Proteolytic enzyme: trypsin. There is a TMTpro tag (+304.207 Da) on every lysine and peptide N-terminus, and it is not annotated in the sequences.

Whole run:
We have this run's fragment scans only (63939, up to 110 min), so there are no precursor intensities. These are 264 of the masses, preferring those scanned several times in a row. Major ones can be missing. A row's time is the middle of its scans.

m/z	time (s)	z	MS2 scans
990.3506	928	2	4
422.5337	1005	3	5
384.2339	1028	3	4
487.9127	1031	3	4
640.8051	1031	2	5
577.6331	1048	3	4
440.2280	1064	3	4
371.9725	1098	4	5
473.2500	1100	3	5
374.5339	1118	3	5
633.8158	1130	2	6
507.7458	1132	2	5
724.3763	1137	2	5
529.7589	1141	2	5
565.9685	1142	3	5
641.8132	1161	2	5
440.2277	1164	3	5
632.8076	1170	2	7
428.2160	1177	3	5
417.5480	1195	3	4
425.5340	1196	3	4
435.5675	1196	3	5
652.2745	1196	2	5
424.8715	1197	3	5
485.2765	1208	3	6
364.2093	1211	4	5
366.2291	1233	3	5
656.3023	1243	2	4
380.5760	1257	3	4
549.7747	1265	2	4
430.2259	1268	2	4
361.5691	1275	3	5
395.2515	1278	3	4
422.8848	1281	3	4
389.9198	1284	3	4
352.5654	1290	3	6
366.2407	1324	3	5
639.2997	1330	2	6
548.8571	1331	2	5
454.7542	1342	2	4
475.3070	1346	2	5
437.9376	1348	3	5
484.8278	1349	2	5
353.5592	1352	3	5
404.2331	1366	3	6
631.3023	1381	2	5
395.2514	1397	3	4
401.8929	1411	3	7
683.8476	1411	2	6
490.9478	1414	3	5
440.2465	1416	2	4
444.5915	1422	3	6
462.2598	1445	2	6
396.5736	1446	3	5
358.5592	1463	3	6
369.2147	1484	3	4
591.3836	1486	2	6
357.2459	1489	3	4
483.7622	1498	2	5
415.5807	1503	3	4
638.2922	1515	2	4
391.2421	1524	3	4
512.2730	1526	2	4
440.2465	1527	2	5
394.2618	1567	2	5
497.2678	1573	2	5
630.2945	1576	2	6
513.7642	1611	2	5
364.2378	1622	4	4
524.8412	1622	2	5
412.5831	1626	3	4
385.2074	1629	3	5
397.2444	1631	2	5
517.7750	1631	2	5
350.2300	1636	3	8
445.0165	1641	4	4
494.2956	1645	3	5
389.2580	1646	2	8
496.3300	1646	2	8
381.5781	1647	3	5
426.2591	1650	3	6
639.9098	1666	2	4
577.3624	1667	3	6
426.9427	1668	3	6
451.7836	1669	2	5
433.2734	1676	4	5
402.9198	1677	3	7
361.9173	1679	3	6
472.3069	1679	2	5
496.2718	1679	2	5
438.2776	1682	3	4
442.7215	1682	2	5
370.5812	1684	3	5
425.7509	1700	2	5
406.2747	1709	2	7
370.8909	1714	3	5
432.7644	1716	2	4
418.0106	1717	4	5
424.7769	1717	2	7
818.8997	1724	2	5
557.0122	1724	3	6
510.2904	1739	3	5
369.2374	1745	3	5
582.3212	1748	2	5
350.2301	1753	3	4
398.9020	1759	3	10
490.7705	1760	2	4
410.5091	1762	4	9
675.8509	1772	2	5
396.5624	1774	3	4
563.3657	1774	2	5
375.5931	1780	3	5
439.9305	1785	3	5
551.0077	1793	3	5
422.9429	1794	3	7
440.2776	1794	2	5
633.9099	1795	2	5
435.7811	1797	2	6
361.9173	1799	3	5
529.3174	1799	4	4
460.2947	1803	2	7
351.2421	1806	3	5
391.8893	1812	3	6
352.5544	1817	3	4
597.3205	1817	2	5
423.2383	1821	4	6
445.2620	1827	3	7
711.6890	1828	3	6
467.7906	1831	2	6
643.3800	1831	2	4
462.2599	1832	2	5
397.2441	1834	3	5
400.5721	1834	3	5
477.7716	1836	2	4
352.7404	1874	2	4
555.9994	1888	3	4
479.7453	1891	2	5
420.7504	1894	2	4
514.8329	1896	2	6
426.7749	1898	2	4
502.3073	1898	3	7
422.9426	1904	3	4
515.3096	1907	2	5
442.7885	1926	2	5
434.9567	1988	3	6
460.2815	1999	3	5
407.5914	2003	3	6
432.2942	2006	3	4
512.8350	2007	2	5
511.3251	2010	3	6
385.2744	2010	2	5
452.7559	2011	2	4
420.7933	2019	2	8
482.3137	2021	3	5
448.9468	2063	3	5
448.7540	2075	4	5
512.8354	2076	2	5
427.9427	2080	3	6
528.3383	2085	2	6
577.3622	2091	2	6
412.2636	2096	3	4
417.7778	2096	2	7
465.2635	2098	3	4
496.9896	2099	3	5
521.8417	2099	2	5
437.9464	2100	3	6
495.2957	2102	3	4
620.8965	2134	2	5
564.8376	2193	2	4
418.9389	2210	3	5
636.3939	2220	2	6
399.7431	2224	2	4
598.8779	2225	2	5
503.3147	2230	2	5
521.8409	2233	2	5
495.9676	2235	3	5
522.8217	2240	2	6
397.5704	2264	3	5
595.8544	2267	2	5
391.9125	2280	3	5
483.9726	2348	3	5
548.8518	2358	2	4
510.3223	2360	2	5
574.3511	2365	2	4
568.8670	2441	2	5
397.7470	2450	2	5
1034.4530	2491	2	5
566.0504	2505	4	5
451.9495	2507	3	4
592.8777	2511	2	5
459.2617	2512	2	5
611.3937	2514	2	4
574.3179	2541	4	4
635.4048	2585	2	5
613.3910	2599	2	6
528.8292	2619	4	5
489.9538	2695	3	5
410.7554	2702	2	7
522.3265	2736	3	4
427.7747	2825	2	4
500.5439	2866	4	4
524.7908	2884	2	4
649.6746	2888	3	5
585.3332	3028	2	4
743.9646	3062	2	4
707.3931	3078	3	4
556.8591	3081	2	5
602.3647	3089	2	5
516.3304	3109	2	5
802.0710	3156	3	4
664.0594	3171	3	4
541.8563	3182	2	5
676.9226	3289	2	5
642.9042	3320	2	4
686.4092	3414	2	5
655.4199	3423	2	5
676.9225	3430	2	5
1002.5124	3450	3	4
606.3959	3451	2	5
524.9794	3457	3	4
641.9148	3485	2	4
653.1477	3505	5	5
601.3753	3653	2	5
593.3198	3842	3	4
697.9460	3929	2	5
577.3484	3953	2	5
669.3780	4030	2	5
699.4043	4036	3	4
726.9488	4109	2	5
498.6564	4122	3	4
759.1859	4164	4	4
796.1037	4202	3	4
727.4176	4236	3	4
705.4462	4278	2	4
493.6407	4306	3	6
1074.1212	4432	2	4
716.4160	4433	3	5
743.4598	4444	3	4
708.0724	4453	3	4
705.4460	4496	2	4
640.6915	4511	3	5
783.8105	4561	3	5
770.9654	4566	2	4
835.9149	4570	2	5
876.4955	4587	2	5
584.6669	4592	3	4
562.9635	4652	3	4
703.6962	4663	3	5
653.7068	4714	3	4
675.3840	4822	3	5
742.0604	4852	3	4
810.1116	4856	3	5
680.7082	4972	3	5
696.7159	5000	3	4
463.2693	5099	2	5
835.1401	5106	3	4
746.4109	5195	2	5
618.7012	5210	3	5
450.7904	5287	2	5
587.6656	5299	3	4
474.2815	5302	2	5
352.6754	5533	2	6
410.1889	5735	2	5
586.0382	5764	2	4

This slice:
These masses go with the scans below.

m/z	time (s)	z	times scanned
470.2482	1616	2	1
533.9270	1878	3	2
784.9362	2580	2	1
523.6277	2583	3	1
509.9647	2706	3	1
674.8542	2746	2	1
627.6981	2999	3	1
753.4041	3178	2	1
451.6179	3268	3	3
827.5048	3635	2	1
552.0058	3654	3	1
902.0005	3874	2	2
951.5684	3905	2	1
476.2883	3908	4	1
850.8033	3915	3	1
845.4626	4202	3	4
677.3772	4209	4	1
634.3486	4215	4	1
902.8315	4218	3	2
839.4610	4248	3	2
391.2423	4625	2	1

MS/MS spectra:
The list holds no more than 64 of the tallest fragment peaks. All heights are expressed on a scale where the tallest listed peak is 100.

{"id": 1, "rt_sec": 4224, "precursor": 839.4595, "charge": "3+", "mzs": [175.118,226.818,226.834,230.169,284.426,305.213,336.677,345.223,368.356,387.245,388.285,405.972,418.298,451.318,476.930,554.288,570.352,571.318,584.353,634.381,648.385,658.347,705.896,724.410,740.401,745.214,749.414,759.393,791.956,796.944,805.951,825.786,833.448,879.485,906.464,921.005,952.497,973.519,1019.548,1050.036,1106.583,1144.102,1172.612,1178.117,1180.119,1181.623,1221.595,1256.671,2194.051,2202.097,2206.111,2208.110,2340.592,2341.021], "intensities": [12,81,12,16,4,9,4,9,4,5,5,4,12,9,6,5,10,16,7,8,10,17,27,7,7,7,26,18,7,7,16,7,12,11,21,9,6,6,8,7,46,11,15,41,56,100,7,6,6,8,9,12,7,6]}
Putative IDs:
1. LKN[Ammonia-loss]GYQDSLFTSPEVAR	0.70
2. anything else	0.30
Fragment assignments:
y1+ 175.12
cleaved tag 305.21
y3+ 345.22
b1+ 418.30
y5-NH3+ 554.29
y5+ 571.32
b5++ 584.35
b6++ 648.39
y6+ 658.35
b7++ 705.90
b8-H2O++ 740.40
b8++ 749.41
y7+ 759.39
b9-H2O++ 796.94
b9++ 805.95
precursor-H2O+++ 833.45
b10++ 879.49
y8+ 906.46
b11-H2O++ 921.01
b12++ 973.52
y9+ 1019.55
y16++ 1050.04
y10+ 1106.58
y11+ 1221.60

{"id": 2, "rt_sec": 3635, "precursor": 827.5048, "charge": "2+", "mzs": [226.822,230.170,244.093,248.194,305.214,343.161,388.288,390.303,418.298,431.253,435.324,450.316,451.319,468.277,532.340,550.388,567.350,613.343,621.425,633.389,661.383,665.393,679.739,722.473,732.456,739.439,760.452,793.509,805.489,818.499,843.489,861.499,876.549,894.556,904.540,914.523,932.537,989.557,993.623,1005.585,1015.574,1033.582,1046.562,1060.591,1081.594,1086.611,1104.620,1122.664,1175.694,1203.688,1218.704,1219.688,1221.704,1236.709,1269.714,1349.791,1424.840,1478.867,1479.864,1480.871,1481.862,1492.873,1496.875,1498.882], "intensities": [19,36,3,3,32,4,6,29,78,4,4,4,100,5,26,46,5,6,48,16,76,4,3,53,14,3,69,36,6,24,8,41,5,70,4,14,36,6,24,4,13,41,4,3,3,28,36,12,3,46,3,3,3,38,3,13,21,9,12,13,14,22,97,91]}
Putative IDs:
1. INEVTATAVK	0.99
Fragment assignments:
internal NE 244.09
cleaved tag 305.21
internal NEV 343.16
a1+ 390.30
b1+ 418.30
y1+ 451.32
b2+ 532.34
y2+ 550.39
y3+ 621.43
a3+ 633.39
b3+ 661.38
y4+ 722.47
a4+ 732.46
b4+ 760.45
y5+ 793.51
precursor-H2O++ 818.50
b5-H2O+ 843.49
b5+ 861.50
y6-H2O+ 876.55
y6+ 894.56
a6+ 904.54
b6-H2O+ 914.52
b6+ 932.54
y7+ 993.62
a7+ 1005.59
b7-H2O+ 1015.57
b7+ 1033.58
b8-H2O+ 1086.61
b8+ 1104.62
y8+ 1122.66
a9+ 1175.69
b9+ 1203.69
y9-H2O+ 1218.70
y9-NH3+ 1219.69
y9+ 1236.71

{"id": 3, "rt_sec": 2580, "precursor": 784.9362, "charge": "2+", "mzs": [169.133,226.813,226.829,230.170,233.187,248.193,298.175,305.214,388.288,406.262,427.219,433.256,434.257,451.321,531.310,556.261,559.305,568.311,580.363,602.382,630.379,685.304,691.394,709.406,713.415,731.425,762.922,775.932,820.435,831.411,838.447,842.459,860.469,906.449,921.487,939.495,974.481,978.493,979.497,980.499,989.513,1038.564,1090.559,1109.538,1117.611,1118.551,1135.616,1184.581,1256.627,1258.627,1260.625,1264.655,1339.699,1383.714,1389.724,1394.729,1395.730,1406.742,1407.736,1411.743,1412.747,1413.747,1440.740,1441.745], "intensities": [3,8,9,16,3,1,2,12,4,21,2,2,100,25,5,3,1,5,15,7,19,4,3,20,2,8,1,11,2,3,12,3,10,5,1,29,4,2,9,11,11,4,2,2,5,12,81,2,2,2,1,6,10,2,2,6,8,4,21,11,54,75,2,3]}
Putative IDs:
1. EPVTEEEK	0.99
Fragment assignments:
internal PVT 298.18
cleaved tag 305.21
a1+ 406.26
internal PVTE 427.22
b1+ 434.26
y1+ 451.32
b2+ 531.31
internal PVTEE 556.26
y7-H2O++ 559.31
y7++ 568.31
y2+ 580.36
a3+ 602.38
b3+ 630.38
internal PVTEEE 685.30
y3-H2O+ 691.39
y3+ 709.41
b4-H2O+ 713.42
b4+ 731.43
precursor-H2O++ 775.93
y4-H2O+ 820.44
y4+ 838.45
b5-H2O+ 842.46
b5+ 860.47
y5-H2O+ 921.49
y5+ 939.50
b6+ 989.51
y6+ 1038.56
a7+ 1090.56
y7-H2O+ 1117.61
b7+ 1118.55
y7+ 1135.62

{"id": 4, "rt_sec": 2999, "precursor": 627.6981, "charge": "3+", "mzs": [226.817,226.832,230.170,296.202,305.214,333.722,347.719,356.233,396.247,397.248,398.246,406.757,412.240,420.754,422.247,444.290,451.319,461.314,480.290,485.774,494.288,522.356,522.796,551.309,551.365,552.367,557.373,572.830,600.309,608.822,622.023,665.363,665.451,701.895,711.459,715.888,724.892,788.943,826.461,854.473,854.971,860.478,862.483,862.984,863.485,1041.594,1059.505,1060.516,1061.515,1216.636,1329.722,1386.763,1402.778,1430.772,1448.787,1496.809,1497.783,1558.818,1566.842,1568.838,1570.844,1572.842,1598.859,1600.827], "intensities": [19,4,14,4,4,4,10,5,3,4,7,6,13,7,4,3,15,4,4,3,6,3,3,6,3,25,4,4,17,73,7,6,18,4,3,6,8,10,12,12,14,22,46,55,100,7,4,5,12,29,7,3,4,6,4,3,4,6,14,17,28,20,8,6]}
Putative IDs:
1. RLHEFGGDITK	0.99
Fragment assignments:
cleaved tag 305.21
b3-NH3++ 347.72
b3++ 356.23
b4-NH3++ 412.24
b4++ 420.75
y1+ 451.32
b1+ 461.31
b5-NH3++ 485.77
b5++ 494.29
b6++ 522.80
b7++ 551.31
y2+ 552.37
b2-NH3+ 557.37
b8-NH3++ 600.31
b8++ 608.82
precursor-NH3+++ 622.02
b9++ 665.36
y3+ 665.45
b3+ 711.46
b10++ 715.89
y7+ 1041.59
b8+ 1216.64
b9+ 1329.72
a10+ 1402.78
b10+ 1430.77

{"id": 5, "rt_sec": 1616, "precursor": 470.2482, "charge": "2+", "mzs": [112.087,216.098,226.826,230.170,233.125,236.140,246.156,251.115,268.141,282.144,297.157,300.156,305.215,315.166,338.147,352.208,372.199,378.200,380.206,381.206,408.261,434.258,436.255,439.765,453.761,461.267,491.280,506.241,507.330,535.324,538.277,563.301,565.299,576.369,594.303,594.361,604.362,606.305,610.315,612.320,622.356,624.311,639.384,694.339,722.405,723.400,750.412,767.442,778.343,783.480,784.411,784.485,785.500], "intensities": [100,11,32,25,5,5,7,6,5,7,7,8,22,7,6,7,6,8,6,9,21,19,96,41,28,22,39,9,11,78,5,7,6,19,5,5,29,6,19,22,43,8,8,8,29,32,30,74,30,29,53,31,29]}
Putative IDs: no peptide assigned

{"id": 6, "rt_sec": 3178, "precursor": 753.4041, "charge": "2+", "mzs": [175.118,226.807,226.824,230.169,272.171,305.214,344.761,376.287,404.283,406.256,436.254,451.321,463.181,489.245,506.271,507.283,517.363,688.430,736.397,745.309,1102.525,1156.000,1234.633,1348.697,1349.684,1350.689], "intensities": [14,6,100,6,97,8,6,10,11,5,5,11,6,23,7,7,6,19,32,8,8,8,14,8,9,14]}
Putative IDs:
1. VLGNPYGNDPR	0.85
2. anything else	0.15
Fragment assignments:
y1+ 175.12
y2+ 272.17
cleaved tag 305.21
a1+ 376.29
b1+ 404.28
b2+ 517.36
b4+ 688.43
y10+ 1102.53
b9+ 1234.63

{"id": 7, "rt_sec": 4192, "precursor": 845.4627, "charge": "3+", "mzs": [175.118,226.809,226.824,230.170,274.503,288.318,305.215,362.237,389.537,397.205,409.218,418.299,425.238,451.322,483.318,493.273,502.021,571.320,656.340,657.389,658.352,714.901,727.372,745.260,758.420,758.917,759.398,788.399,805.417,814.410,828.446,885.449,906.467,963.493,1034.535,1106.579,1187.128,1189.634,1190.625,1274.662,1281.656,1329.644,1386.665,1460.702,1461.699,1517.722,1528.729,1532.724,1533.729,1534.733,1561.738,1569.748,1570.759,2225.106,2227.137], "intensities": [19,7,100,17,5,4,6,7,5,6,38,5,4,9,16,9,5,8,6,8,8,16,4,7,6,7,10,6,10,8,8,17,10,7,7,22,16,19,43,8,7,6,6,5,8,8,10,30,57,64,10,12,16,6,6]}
Putative IDs:
1. LKN[Deamidated]GYQDSLFTSPEVAR	0.99
Fragment assignments:
y1+ 175.12
cleaved tag 305.22
b1+ 418.30
b3++ 483.32
y5+ 571.32
b6++ 657.39
y6+ 658.35
b7++ 714.90
b8++ 758.42
b8++ isotope 758.92
y7+ 759.40
y8+ 906.47
y10+ 1106.58
y14+ 1569.75
y14+ isotope 1570.76

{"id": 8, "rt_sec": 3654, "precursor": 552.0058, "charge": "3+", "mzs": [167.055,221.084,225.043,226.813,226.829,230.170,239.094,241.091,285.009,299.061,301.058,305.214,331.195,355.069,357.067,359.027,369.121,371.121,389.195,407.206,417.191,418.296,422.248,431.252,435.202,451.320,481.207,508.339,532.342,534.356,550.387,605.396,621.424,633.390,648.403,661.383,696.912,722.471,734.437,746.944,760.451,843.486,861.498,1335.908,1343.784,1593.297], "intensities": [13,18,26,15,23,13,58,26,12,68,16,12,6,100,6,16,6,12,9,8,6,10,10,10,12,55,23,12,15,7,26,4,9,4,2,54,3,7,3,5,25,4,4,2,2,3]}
Same neutral mass as scan 2, at another charge and at about the same time. The peaks in common include scan 2's b2+, b3+, b4+, b5+, y1+, y2+, y3+ and y4+.
Putative IDs:
1. INEVTATAVK	0.99
Fragment assignments:
cleaved tag 305.21
b1+ 418.30
y1+ 451.32
b2+ 532.34
y2+ 550.39
y3+ 621.42
a3+ 633.39
b3+ 661.38
y4+ 722.47
b4+ 760.45
b5-H2O+ 843.49
b5+ 861.50

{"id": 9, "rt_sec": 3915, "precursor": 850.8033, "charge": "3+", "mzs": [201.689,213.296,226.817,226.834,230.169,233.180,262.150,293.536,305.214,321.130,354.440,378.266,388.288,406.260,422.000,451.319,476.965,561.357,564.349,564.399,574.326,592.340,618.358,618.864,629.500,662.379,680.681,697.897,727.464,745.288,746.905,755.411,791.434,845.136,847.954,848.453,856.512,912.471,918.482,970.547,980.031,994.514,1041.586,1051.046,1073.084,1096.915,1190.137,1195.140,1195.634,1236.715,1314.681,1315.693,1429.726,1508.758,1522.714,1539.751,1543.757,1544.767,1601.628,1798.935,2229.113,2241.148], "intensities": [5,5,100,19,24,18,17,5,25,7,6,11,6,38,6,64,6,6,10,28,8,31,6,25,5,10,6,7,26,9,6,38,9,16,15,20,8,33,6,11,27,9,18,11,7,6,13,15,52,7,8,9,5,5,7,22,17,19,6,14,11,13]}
Putative IDs:
1. TWPKDSADANEYLK	0.99
Fragment assignments:
cleaved tag 305.21
a1+ 378.27
b1+ 406.26
y1+ 451.32
a2+ 564.35
y2+ 564.40
b2-H2O+ 574.33
b2+ 592.34
b5++ 618.86
b6++ 662.38
b7++ 697.90
y3+ 727.46
b8-NH3++ 746.91
b8++ 755.41
b10++ 847.95
b10++ isotope 848.45
y4+ 856.51
b11++ 912.47
internal PKDSAD 918.48
y5+ 970.55
y12++ 980.03
y6+ 1041.59
b5+ 1236.72
y9+ 1314.68
y9+ isotope 1315.69

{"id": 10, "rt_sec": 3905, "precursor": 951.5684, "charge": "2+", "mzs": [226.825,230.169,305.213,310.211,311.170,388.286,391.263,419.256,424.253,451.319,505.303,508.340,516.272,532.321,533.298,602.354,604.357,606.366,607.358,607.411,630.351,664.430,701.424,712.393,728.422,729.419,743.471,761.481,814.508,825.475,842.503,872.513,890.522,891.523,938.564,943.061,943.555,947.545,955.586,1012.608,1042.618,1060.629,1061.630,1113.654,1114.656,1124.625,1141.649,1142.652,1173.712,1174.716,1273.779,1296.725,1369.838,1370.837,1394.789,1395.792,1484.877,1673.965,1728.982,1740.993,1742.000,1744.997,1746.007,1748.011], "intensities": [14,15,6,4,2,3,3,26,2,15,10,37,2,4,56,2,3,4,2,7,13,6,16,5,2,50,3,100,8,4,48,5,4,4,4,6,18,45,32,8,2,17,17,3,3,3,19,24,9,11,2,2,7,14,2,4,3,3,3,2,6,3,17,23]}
Putative IDs:
1. NNPVLIGEPGVGK	0.99
Fragment assignments:
cleaved tag 305.21
internal PVL 310.21
internal NPV 311.17
a1+ 391.26
b1+ 419.26
internal NPVL 424.25
y1+ 451.32
a2+ 505.30
y2+ 508.34
b2-NH3+ 516.27
b2+ 533.30
a3+ 602.35
y3+ 607.41
b3+ 630.35
y4+ 664.43
a4+ 701.42
b4-NH3+ 712.39
b4+ 729.42
y5+ 761.48
a5+ 814.51
b5-NH3+ 825.48
b5+ 842.50
y6-H2O+ 872.51
y6+ 890.52
y6+ isotope 891.52
b6-NH3+ 938.56
precursor-NH3++ 943.06
y7+ 947.55
b6+ 955.59
b7+ 1012.61
y8-H2O+ 1042.62
y8+ 1060.63
y8+ isotope 1061.63
a8+ 1113.65
a8+ isotope 1114.66
b8-NH3+ 1124.63
b8+ 1141.65
b8+ isotope 1142.65
y9+ 1173.71
y9+ isotope 1174.72
y11+ 1369.84
b11+ 1394.79

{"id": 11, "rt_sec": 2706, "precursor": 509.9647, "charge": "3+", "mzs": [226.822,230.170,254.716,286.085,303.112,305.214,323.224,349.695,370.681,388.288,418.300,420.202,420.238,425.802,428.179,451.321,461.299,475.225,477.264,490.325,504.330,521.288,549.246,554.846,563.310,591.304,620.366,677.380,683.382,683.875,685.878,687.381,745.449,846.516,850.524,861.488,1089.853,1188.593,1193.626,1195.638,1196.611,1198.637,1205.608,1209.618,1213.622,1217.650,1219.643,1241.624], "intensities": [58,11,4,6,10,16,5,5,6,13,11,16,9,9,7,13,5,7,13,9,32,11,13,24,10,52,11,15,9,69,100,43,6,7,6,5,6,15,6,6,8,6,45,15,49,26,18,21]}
Putative IDs:
1. LKEEMNR	0.90
Fragment assignments:
cleaved tag 305.21
b1+ 418.30
y3+ 420.20
b2++ 425.80
b3++ 490.33
y4+ 549.25
b4++ 554.85
b5++ 620.37
b6++ 677.38

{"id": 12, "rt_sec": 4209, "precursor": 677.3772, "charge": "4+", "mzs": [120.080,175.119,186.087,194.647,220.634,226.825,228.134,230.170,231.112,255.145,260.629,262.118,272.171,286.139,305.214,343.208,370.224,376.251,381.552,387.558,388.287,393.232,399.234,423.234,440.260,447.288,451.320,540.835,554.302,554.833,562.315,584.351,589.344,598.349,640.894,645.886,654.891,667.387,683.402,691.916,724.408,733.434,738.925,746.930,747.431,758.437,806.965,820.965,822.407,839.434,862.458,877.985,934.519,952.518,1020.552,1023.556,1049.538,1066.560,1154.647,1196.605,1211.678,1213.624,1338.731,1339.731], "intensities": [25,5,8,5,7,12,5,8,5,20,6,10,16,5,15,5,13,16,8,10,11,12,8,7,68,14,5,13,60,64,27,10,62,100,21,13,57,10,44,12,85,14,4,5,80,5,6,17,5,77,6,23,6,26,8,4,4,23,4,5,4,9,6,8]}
Putative IDs:
1. AADNKSLGQFNLDGINPAPR	0.99
Fragment assignments:
imm. F 120.08
y1+ 175.12
internal GQ 186.09
y4++ 220.63
internal NL 228.13
y2-NH3+ 255.15
internal FN 262.12
y2+ 272.17
internal LDG 286.14
cleaved tag 305.21
y3+ 343.21
b1+ 376.25
y4-NH3+ 423.23
y4+ 440.26
b2+ 447.29
y5+ 554.30
b5++ 554.83
b3+ 562.32
b6-H2O++ 589.34
b6++ 598.35
b7-H2O++ 645.89
b7++ 654.89
y6+ 667.39
b8++ 683.40
y7+ 724.41
b9++ 747.43
b10++ 820.97
y8-NH3+ 822.41
y8+ 839.43
b11++ 877.99
b12++ 934.52
y9+ 952.52
b14++ 1020.55
y10-NH3+ 1049.54
y10+ 1066.56
y11-NH3+ 1196.61
y11+ 1213.62

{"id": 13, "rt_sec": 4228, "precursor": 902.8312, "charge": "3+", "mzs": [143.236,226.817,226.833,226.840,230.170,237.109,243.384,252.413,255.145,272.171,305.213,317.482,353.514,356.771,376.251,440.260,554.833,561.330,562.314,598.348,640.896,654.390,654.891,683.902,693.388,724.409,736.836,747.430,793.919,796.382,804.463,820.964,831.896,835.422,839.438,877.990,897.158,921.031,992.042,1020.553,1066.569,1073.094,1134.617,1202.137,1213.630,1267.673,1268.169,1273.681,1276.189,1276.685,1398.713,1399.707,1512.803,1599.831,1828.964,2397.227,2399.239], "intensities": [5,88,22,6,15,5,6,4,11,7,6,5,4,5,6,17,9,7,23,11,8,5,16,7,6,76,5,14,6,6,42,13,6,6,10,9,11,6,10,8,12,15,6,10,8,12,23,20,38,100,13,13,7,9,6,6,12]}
Same neutral mass as scan 12, in a different charge state and at about the same time. Shared peaks include that scan's b11++, b14++, y2+, y4+, y7+, y8+, y10+ and y11+.
Putative IDs:
1. AADNKSLGQFNLDGINPAPR	0.99
Fragment assignments:
y2-NH3+ 255.15
y2+ 272.17
cleaved tag 305.21
b1+ 376.25
y4+ 440.26
b5++ 554.83
b3+ 562.31
b6++ 598.35
b7++ 654.89
y7+ 724.41
b9++ 747.43
b10++ 820.96
y8+ 839.44
b11++ 877.99
precursor-NH3+++ 897.16
b13++ 992.04
b14++ 1020.55
y10+ 1066.57
y17++ 1073.09
y11+ 1213.63
y13+ 1398.71
y13+ isotope 1399.71

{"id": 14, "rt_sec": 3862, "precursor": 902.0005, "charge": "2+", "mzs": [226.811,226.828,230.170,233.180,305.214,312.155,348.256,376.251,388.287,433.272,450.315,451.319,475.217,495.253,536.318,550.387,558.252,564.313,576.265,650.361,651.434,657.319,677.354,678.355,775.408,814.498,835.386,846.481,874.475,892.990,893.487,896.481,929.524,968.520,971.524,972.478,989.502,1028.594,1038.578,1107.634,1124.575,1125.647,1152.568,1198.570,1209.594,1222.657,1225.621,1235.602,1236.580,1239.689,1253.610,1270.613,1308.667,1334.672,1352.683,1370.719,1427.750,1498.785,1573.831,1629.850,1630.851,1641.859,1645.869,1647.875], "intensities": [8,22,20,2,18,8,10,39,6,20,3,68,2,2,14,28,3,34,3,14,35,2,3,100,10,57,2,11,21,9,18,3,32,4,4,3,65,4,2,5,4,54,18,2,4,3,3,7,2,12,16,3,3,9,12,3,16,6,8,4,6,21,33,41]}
Putative IDs:
1. AGMNPVDYTVK	0.99
Fragment assignments:
cleaved tag 305.21
internal PVD 312.16
a1+ 348.26
b1+ 376.25
b2+ 433.27
y1+ 451.32
internal PVDY 475.22
a3+ 536.32
y2+ 550.39
b3+ 564.31
internal PVDYT 576.27
a4+ 650.36
y3+ 651.43
y9-NH3++ 677.35
b4+ 678.36
b5+ 775.41
y4+ 814.50
a6+ 846.48
b6+ 874.48
precursor-H2O++ 892.99
precursor-NH3++ 893.49
y5+ 929.52
b7-NH3+ 972.48
b7+ 989.50
y6+ 1028.59
y7-H2O+ 1107.63
a8+ 1124.58
y7+ 1125.65
b8+ 1152.57
y8-NH3+ 1222.66
a9+ 1225.62
b9-H2O+ 1235.60
b9-NH3+ 1236.58
y8+ 1239.69
b9+ 1253.61
b10-H2O+ 1334.67
b10+ 1352.68
y9+ 1370.72
y10+ 1427.75

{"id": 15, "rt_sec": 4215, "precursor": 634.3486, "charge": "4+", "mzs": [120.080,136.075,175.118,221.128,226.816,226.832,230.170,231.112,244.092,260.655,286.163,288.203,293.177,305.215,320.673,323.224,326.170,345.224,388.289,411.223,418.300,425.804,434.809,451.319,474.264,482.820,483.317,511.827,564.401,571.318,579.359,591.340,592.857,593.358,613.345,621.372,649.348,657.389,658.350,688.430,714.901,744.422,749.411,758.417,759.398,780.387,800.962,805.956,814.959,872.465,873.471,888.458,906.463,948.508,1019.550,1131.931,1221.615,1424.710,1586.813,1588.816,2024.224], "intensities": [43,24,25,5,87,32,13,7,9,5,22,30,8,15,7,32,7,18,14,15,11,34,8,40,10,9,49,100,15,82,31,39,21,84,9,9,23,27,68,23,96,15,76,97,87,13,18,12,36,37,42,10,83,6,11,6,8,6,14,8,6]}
Same neutral mass as scan 7, at another charge and at about the same time. Shared peaks include that scan's b6++, b7++, b8++, y1+, y5+, y6+, y7+ and y8+.
Putative IDs:
1. LKN[Deamidated]GYQDSLFTSPEVAR	0.99
Fragment assignments:
imm. F 120.08
imm. Y 136.08
y1+ 175.12
internal QD 244.09
y5++ 286.16
cleaved tag 305.22
y6-H2O++ 320.67
internal PEV 326.17
y3+ 345.22
b1+ 418.30
b2++ 425.80
y4+ 474.26
b3++ 483.32
b4++ 511.83
y5+ 571.32
b5++ 593.36
b6++ 657.39
y6+ 658.35
b7++ 714.90
b8-H2O++ 749.41
b8++ 758.42
y7+ 759.40
b9-H2O++ 805.96
b9++ 814.96
y8-H2O+ 888.46
y8+ 906.46
y9+ 1019.55
y11+ 1221.62

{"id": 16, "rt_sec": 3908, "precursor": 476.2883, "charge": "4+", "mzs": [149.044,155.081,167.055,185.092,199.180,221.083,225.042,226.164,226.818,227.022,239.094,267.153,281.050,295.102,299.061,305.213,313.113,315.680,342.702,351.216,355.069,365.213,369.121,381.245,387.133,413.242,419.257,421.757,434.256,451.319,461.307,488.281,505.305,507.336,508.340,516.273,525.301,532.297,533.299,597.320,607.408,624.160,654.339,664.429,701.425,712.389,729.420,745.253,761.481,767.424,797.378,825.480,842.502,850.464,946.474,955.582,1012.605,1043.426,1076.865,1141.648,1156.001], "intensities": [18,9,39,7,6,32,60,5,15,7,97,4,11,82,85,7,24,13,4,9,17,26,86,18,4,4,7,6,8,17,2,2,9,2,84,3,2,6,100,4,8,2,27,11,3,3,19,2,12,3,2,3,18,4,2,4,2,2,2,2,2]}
The same neutral mass as scan 10, in a different charge state and at about the same time. Shared peaks include scan 10's b6+, b7+, b8+, y1+, y2+, y3+, y4+ and y5+.
Putative IDs:
1. NNPVLIGEPGVGK	0.99
Fragment assignments:
y1++ 226.16
cleaved tag 305.21
y5++ 381.25
b1+ 419.26
y1+ 451.32
a2+ 505.31
y2+ 508.34
b2-NH3+ 516.27
b2+ 533.30
y3+ 607.41
y4+ 664.43
a4+ 701.43
b4-NH3+ 712.39
b4+ 729.42
y5+ 761.48
b5-NH3+ 825.48
b5+ 842.50
b6+ 955.58
b7+ 1012.61
b8+ 1141.65

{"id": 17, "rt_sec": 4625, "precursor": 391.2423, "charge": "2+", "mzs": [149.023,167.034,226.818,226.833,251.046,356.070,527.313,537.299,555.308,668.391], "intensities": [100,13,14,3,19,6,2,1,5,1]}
Putative IDs: unknown

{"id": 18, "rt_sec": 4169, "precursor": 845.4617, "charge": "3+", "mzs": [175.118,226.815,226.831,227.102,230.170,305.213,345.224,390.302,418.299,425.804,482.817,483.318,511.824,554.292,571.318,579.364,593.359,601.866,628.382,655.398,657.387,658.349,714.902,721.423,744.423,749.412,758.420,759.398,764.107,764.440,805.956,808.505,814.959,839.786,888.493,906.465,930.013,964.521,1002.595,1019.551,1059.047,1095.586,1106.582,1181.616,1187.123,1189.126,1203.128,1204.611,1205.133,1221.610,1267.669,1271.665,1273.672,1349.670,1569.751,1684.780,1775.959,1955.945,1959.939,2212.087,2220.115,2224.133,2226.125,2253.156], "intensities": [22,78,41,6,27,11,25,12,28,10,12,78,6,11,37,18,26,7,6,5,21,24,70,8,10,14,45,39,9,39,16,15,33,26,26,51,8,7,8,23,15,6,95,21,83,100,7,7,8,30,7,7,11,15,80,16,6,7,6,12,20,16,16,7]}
Same neutral mass as scan 15, at another charge. Recurring here: scan 15's y1+, y3+, y5+, y6+, y7+, y8+, y9+ and y11+.
Putative IDs:
1. LKN[Deamidated]GYQDSLFTSPEVAR	0.99
Fragment assignments:
y1+ 175.12
internal PE 227.10
cleaved tag 305.21
y3+ 345.22
a1+ 390.30
b1+ 418.30
b2++ 425.80
b3++ 483.32
b4++ 511.82
y5-NH3+ 554.29
y5+ 571.32
b5++ 593.36
b6++ 657.39
y6+ 658.35
b7++ 714.90
b8-H2O++ 749.41
b8++ 758.42
y7+ 759.40
b9-H2O++ 805.96
b9++ 814.96
precursor-NH3+++ 839.79
b10++ 888.49
y8+ 906.47
b11-H2O++ 930.01
y9+ 1019.55
y16++ 1059.05
b14++ 1095.59
y10+ 1106.58
y11+ 1221.61
y12+ 1349.67
y14+ 1569.75
y15+ 1684.78

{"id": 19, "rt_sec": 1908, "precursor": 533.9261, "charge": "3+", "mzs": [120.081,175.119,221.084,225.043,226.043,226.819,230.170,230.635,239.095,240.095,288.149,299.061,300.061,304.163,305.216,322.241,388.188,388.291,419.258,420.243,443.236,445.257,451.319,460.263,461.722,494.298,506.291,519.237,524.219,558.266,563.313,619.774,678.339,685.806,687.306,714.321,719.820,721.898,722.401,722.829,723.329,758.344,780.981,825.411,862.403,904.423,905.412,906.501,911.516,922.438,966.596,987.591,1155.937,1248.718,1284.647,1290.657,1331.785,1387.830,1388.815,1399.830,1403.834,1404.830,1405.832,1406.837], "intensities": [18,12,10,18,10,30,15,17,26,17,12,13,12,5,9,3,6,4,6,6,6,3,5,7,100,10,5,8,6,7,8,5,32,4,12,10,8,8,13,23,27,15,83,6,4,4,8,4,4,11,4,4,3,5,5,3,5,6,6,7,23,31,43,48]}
Putative IDs:
1. GGSGN[Deamidated]FAEDRER	0.99
Fragment assignments:
imm. F 120.08
y1+ 175.12
y3++ 230.64
y4++ 288.15
y2+ 304.16
cleaved tag 305.22
y6++ 388.19
b2+ 419.26
y3-NH3+ 443.24
y3+ 460.26
y7++ 461.72
b3+ 506.29
y8++ 519.24
y4-NH3+ 558.27
b4+ 563.31
y11++ 619.77
b5+ 678.34
y5-NH3+ 687.31
y6-NH3+ 758.34
b6+ 825.41
y7-H2O+ 904.42
y7-NH3+ 905.41
y7+ 922.44

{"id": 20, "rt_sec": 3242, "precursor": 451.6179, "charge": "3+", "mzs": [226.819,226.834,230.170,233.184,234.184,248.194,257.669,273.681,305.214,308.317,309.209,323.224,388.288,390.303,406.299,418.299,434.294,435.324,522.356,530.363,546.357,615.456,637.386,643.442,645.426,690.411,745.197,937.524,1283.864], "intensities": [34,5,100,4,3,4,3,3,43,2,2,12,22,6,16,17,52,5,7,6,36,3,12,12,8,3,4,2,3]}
Putative IDs:
1. LQVADAK	0.98
Fragment assignments:
cleaved tag 305.21
a1+ 390.30
b1+ 418.30
y1-NH3+ 434.29
y2+ 522.36
b2+ 546.36
y3+ 637.39
b3+ 645.43
y4-H2O+ 690.41

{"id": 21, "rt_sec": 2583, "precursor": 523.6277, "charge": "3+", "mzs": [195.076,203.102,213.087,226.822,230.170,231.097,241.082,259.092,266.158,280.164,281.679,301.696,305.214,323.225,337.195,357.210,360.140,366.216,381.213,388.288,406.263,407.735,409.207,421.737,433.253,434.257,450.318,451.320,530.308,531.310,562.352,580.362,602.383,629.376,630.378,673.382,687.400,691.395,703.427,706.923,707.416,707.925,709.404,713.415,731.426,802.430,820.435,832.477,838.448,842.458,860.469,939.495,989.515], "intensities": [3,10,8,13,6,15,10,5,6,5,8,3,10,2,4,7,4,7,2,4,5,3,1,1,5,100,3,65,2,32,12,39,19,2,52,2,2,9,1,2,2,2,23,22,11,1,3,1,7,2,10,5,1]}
The same neutral mass as scan 3, at another charge and at about the same time. Shared peaks include scan 3's b4+, b5+, b6+, y1+, y2+, y3+, y4+ and y5+.
Putative IDs:
1. EPVTEEEK	0.99
Fragment assignments:
internal TE-CO 203.10
internal TE-H2O 213.09
internal TE 231.10
internal EE-H2O 241.08
internal EE 259.09
y2-H2O++ 281.68
cleaved tag 305.21
internal TEE 360.14
a1+ 406.26
b1+ 434.26
y1+ 451.32
b2+ 531.31
y2-H2O+ 562.35
y2+ 580.36
a3+ 602.38
b3+ 630.38
y3-H2O+ 691.40
a4+ 703.43
y3+ 709.40
b4-H2O+ 713.42
b4+ 731.43
y4-H2O+ 820.44
a5+ 832.48
y4+ 838.45
b5-H2O+ 842.46
b5+ 860.47
y5+ 939.50
b6+ 989.52

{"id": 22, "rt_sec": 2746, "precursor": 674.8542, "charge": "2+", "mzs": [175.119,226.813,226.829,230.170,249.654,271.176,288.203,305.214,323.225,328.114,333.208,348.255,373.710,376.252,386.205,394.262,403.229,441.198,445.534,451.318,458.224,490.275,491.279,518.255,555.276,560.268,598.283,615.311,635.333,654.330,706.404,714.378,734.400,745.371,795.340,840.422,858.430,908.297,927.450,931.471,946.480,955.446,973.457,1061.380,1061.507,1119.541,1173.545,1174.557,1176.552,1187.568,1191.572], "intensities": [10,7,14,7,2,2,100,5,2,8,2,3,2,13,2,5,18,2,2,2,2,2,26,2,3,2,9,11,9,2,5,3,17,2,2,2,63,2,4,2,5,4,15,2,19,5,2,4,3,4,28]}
Putative IDs:
1. AN[Deamidated]GSVPDDLR	0.99
Fragment assignments:
y1+ 175.12
y2-NH3+ 271.18
y2+ 288.20
cleaved tag 305.21
internal PDD 328.11
a1+ 348.26
b1+ 376.25
y3-NH3+ 386.21
y3+ 403.23
internal PDDL 441.20
b2+ 491.28
y4+ 518.26
y5-NH3+ 598.28
y5+ 615.31
b4+ 635.33
a5+ 706.40
y6+ 714.38
b5+ 734.40
y8-H2O+ 840.42
y8+ 858.43
b7+ 946.48
y9-H2O+ 955.45
y9+ 973.46
b8+ 1061.51

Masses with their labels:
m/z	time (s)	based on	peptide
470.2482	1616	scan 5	no label
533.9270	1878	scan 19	GGSGN[Deamidated]FAEDRER
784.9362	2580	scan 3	EPVTEEEK
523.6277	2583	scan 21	EPVTEEEK
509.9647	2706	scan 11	LKEEMNR
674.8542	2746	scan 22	AN[Deamidated]GSVPDDLR
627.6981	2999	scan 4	RLHEFGGDITK
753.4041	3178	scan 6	VLGNPYGNDPR
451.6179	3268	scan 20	LQVADAK
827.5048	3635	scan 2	INEVTATAVK
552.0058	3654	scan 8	INEVTATAVK
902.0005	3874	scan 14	AGMNPVDYTVK
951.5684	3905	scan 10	NNPVLIGEPGVGK
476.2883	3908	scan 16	NNPVLIGEPGVGK
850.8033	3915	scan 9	TWPKDSADANEYLK
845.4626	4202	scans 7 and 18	LKN[Deamidated]GYQDSLFTSPEVAR
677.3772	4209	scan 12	AADNKSLGQFNLDGINPAPR
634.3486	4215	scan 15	LKN[Deamidated]GYQDSLFTSPEVAR
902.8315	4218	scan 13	AADNKSLGQFNLDGINPAPR
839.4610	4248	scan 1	LKN[Ammonia-loss]GYQDSLFTSPEVAR (uncertain)
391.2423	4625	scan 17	no label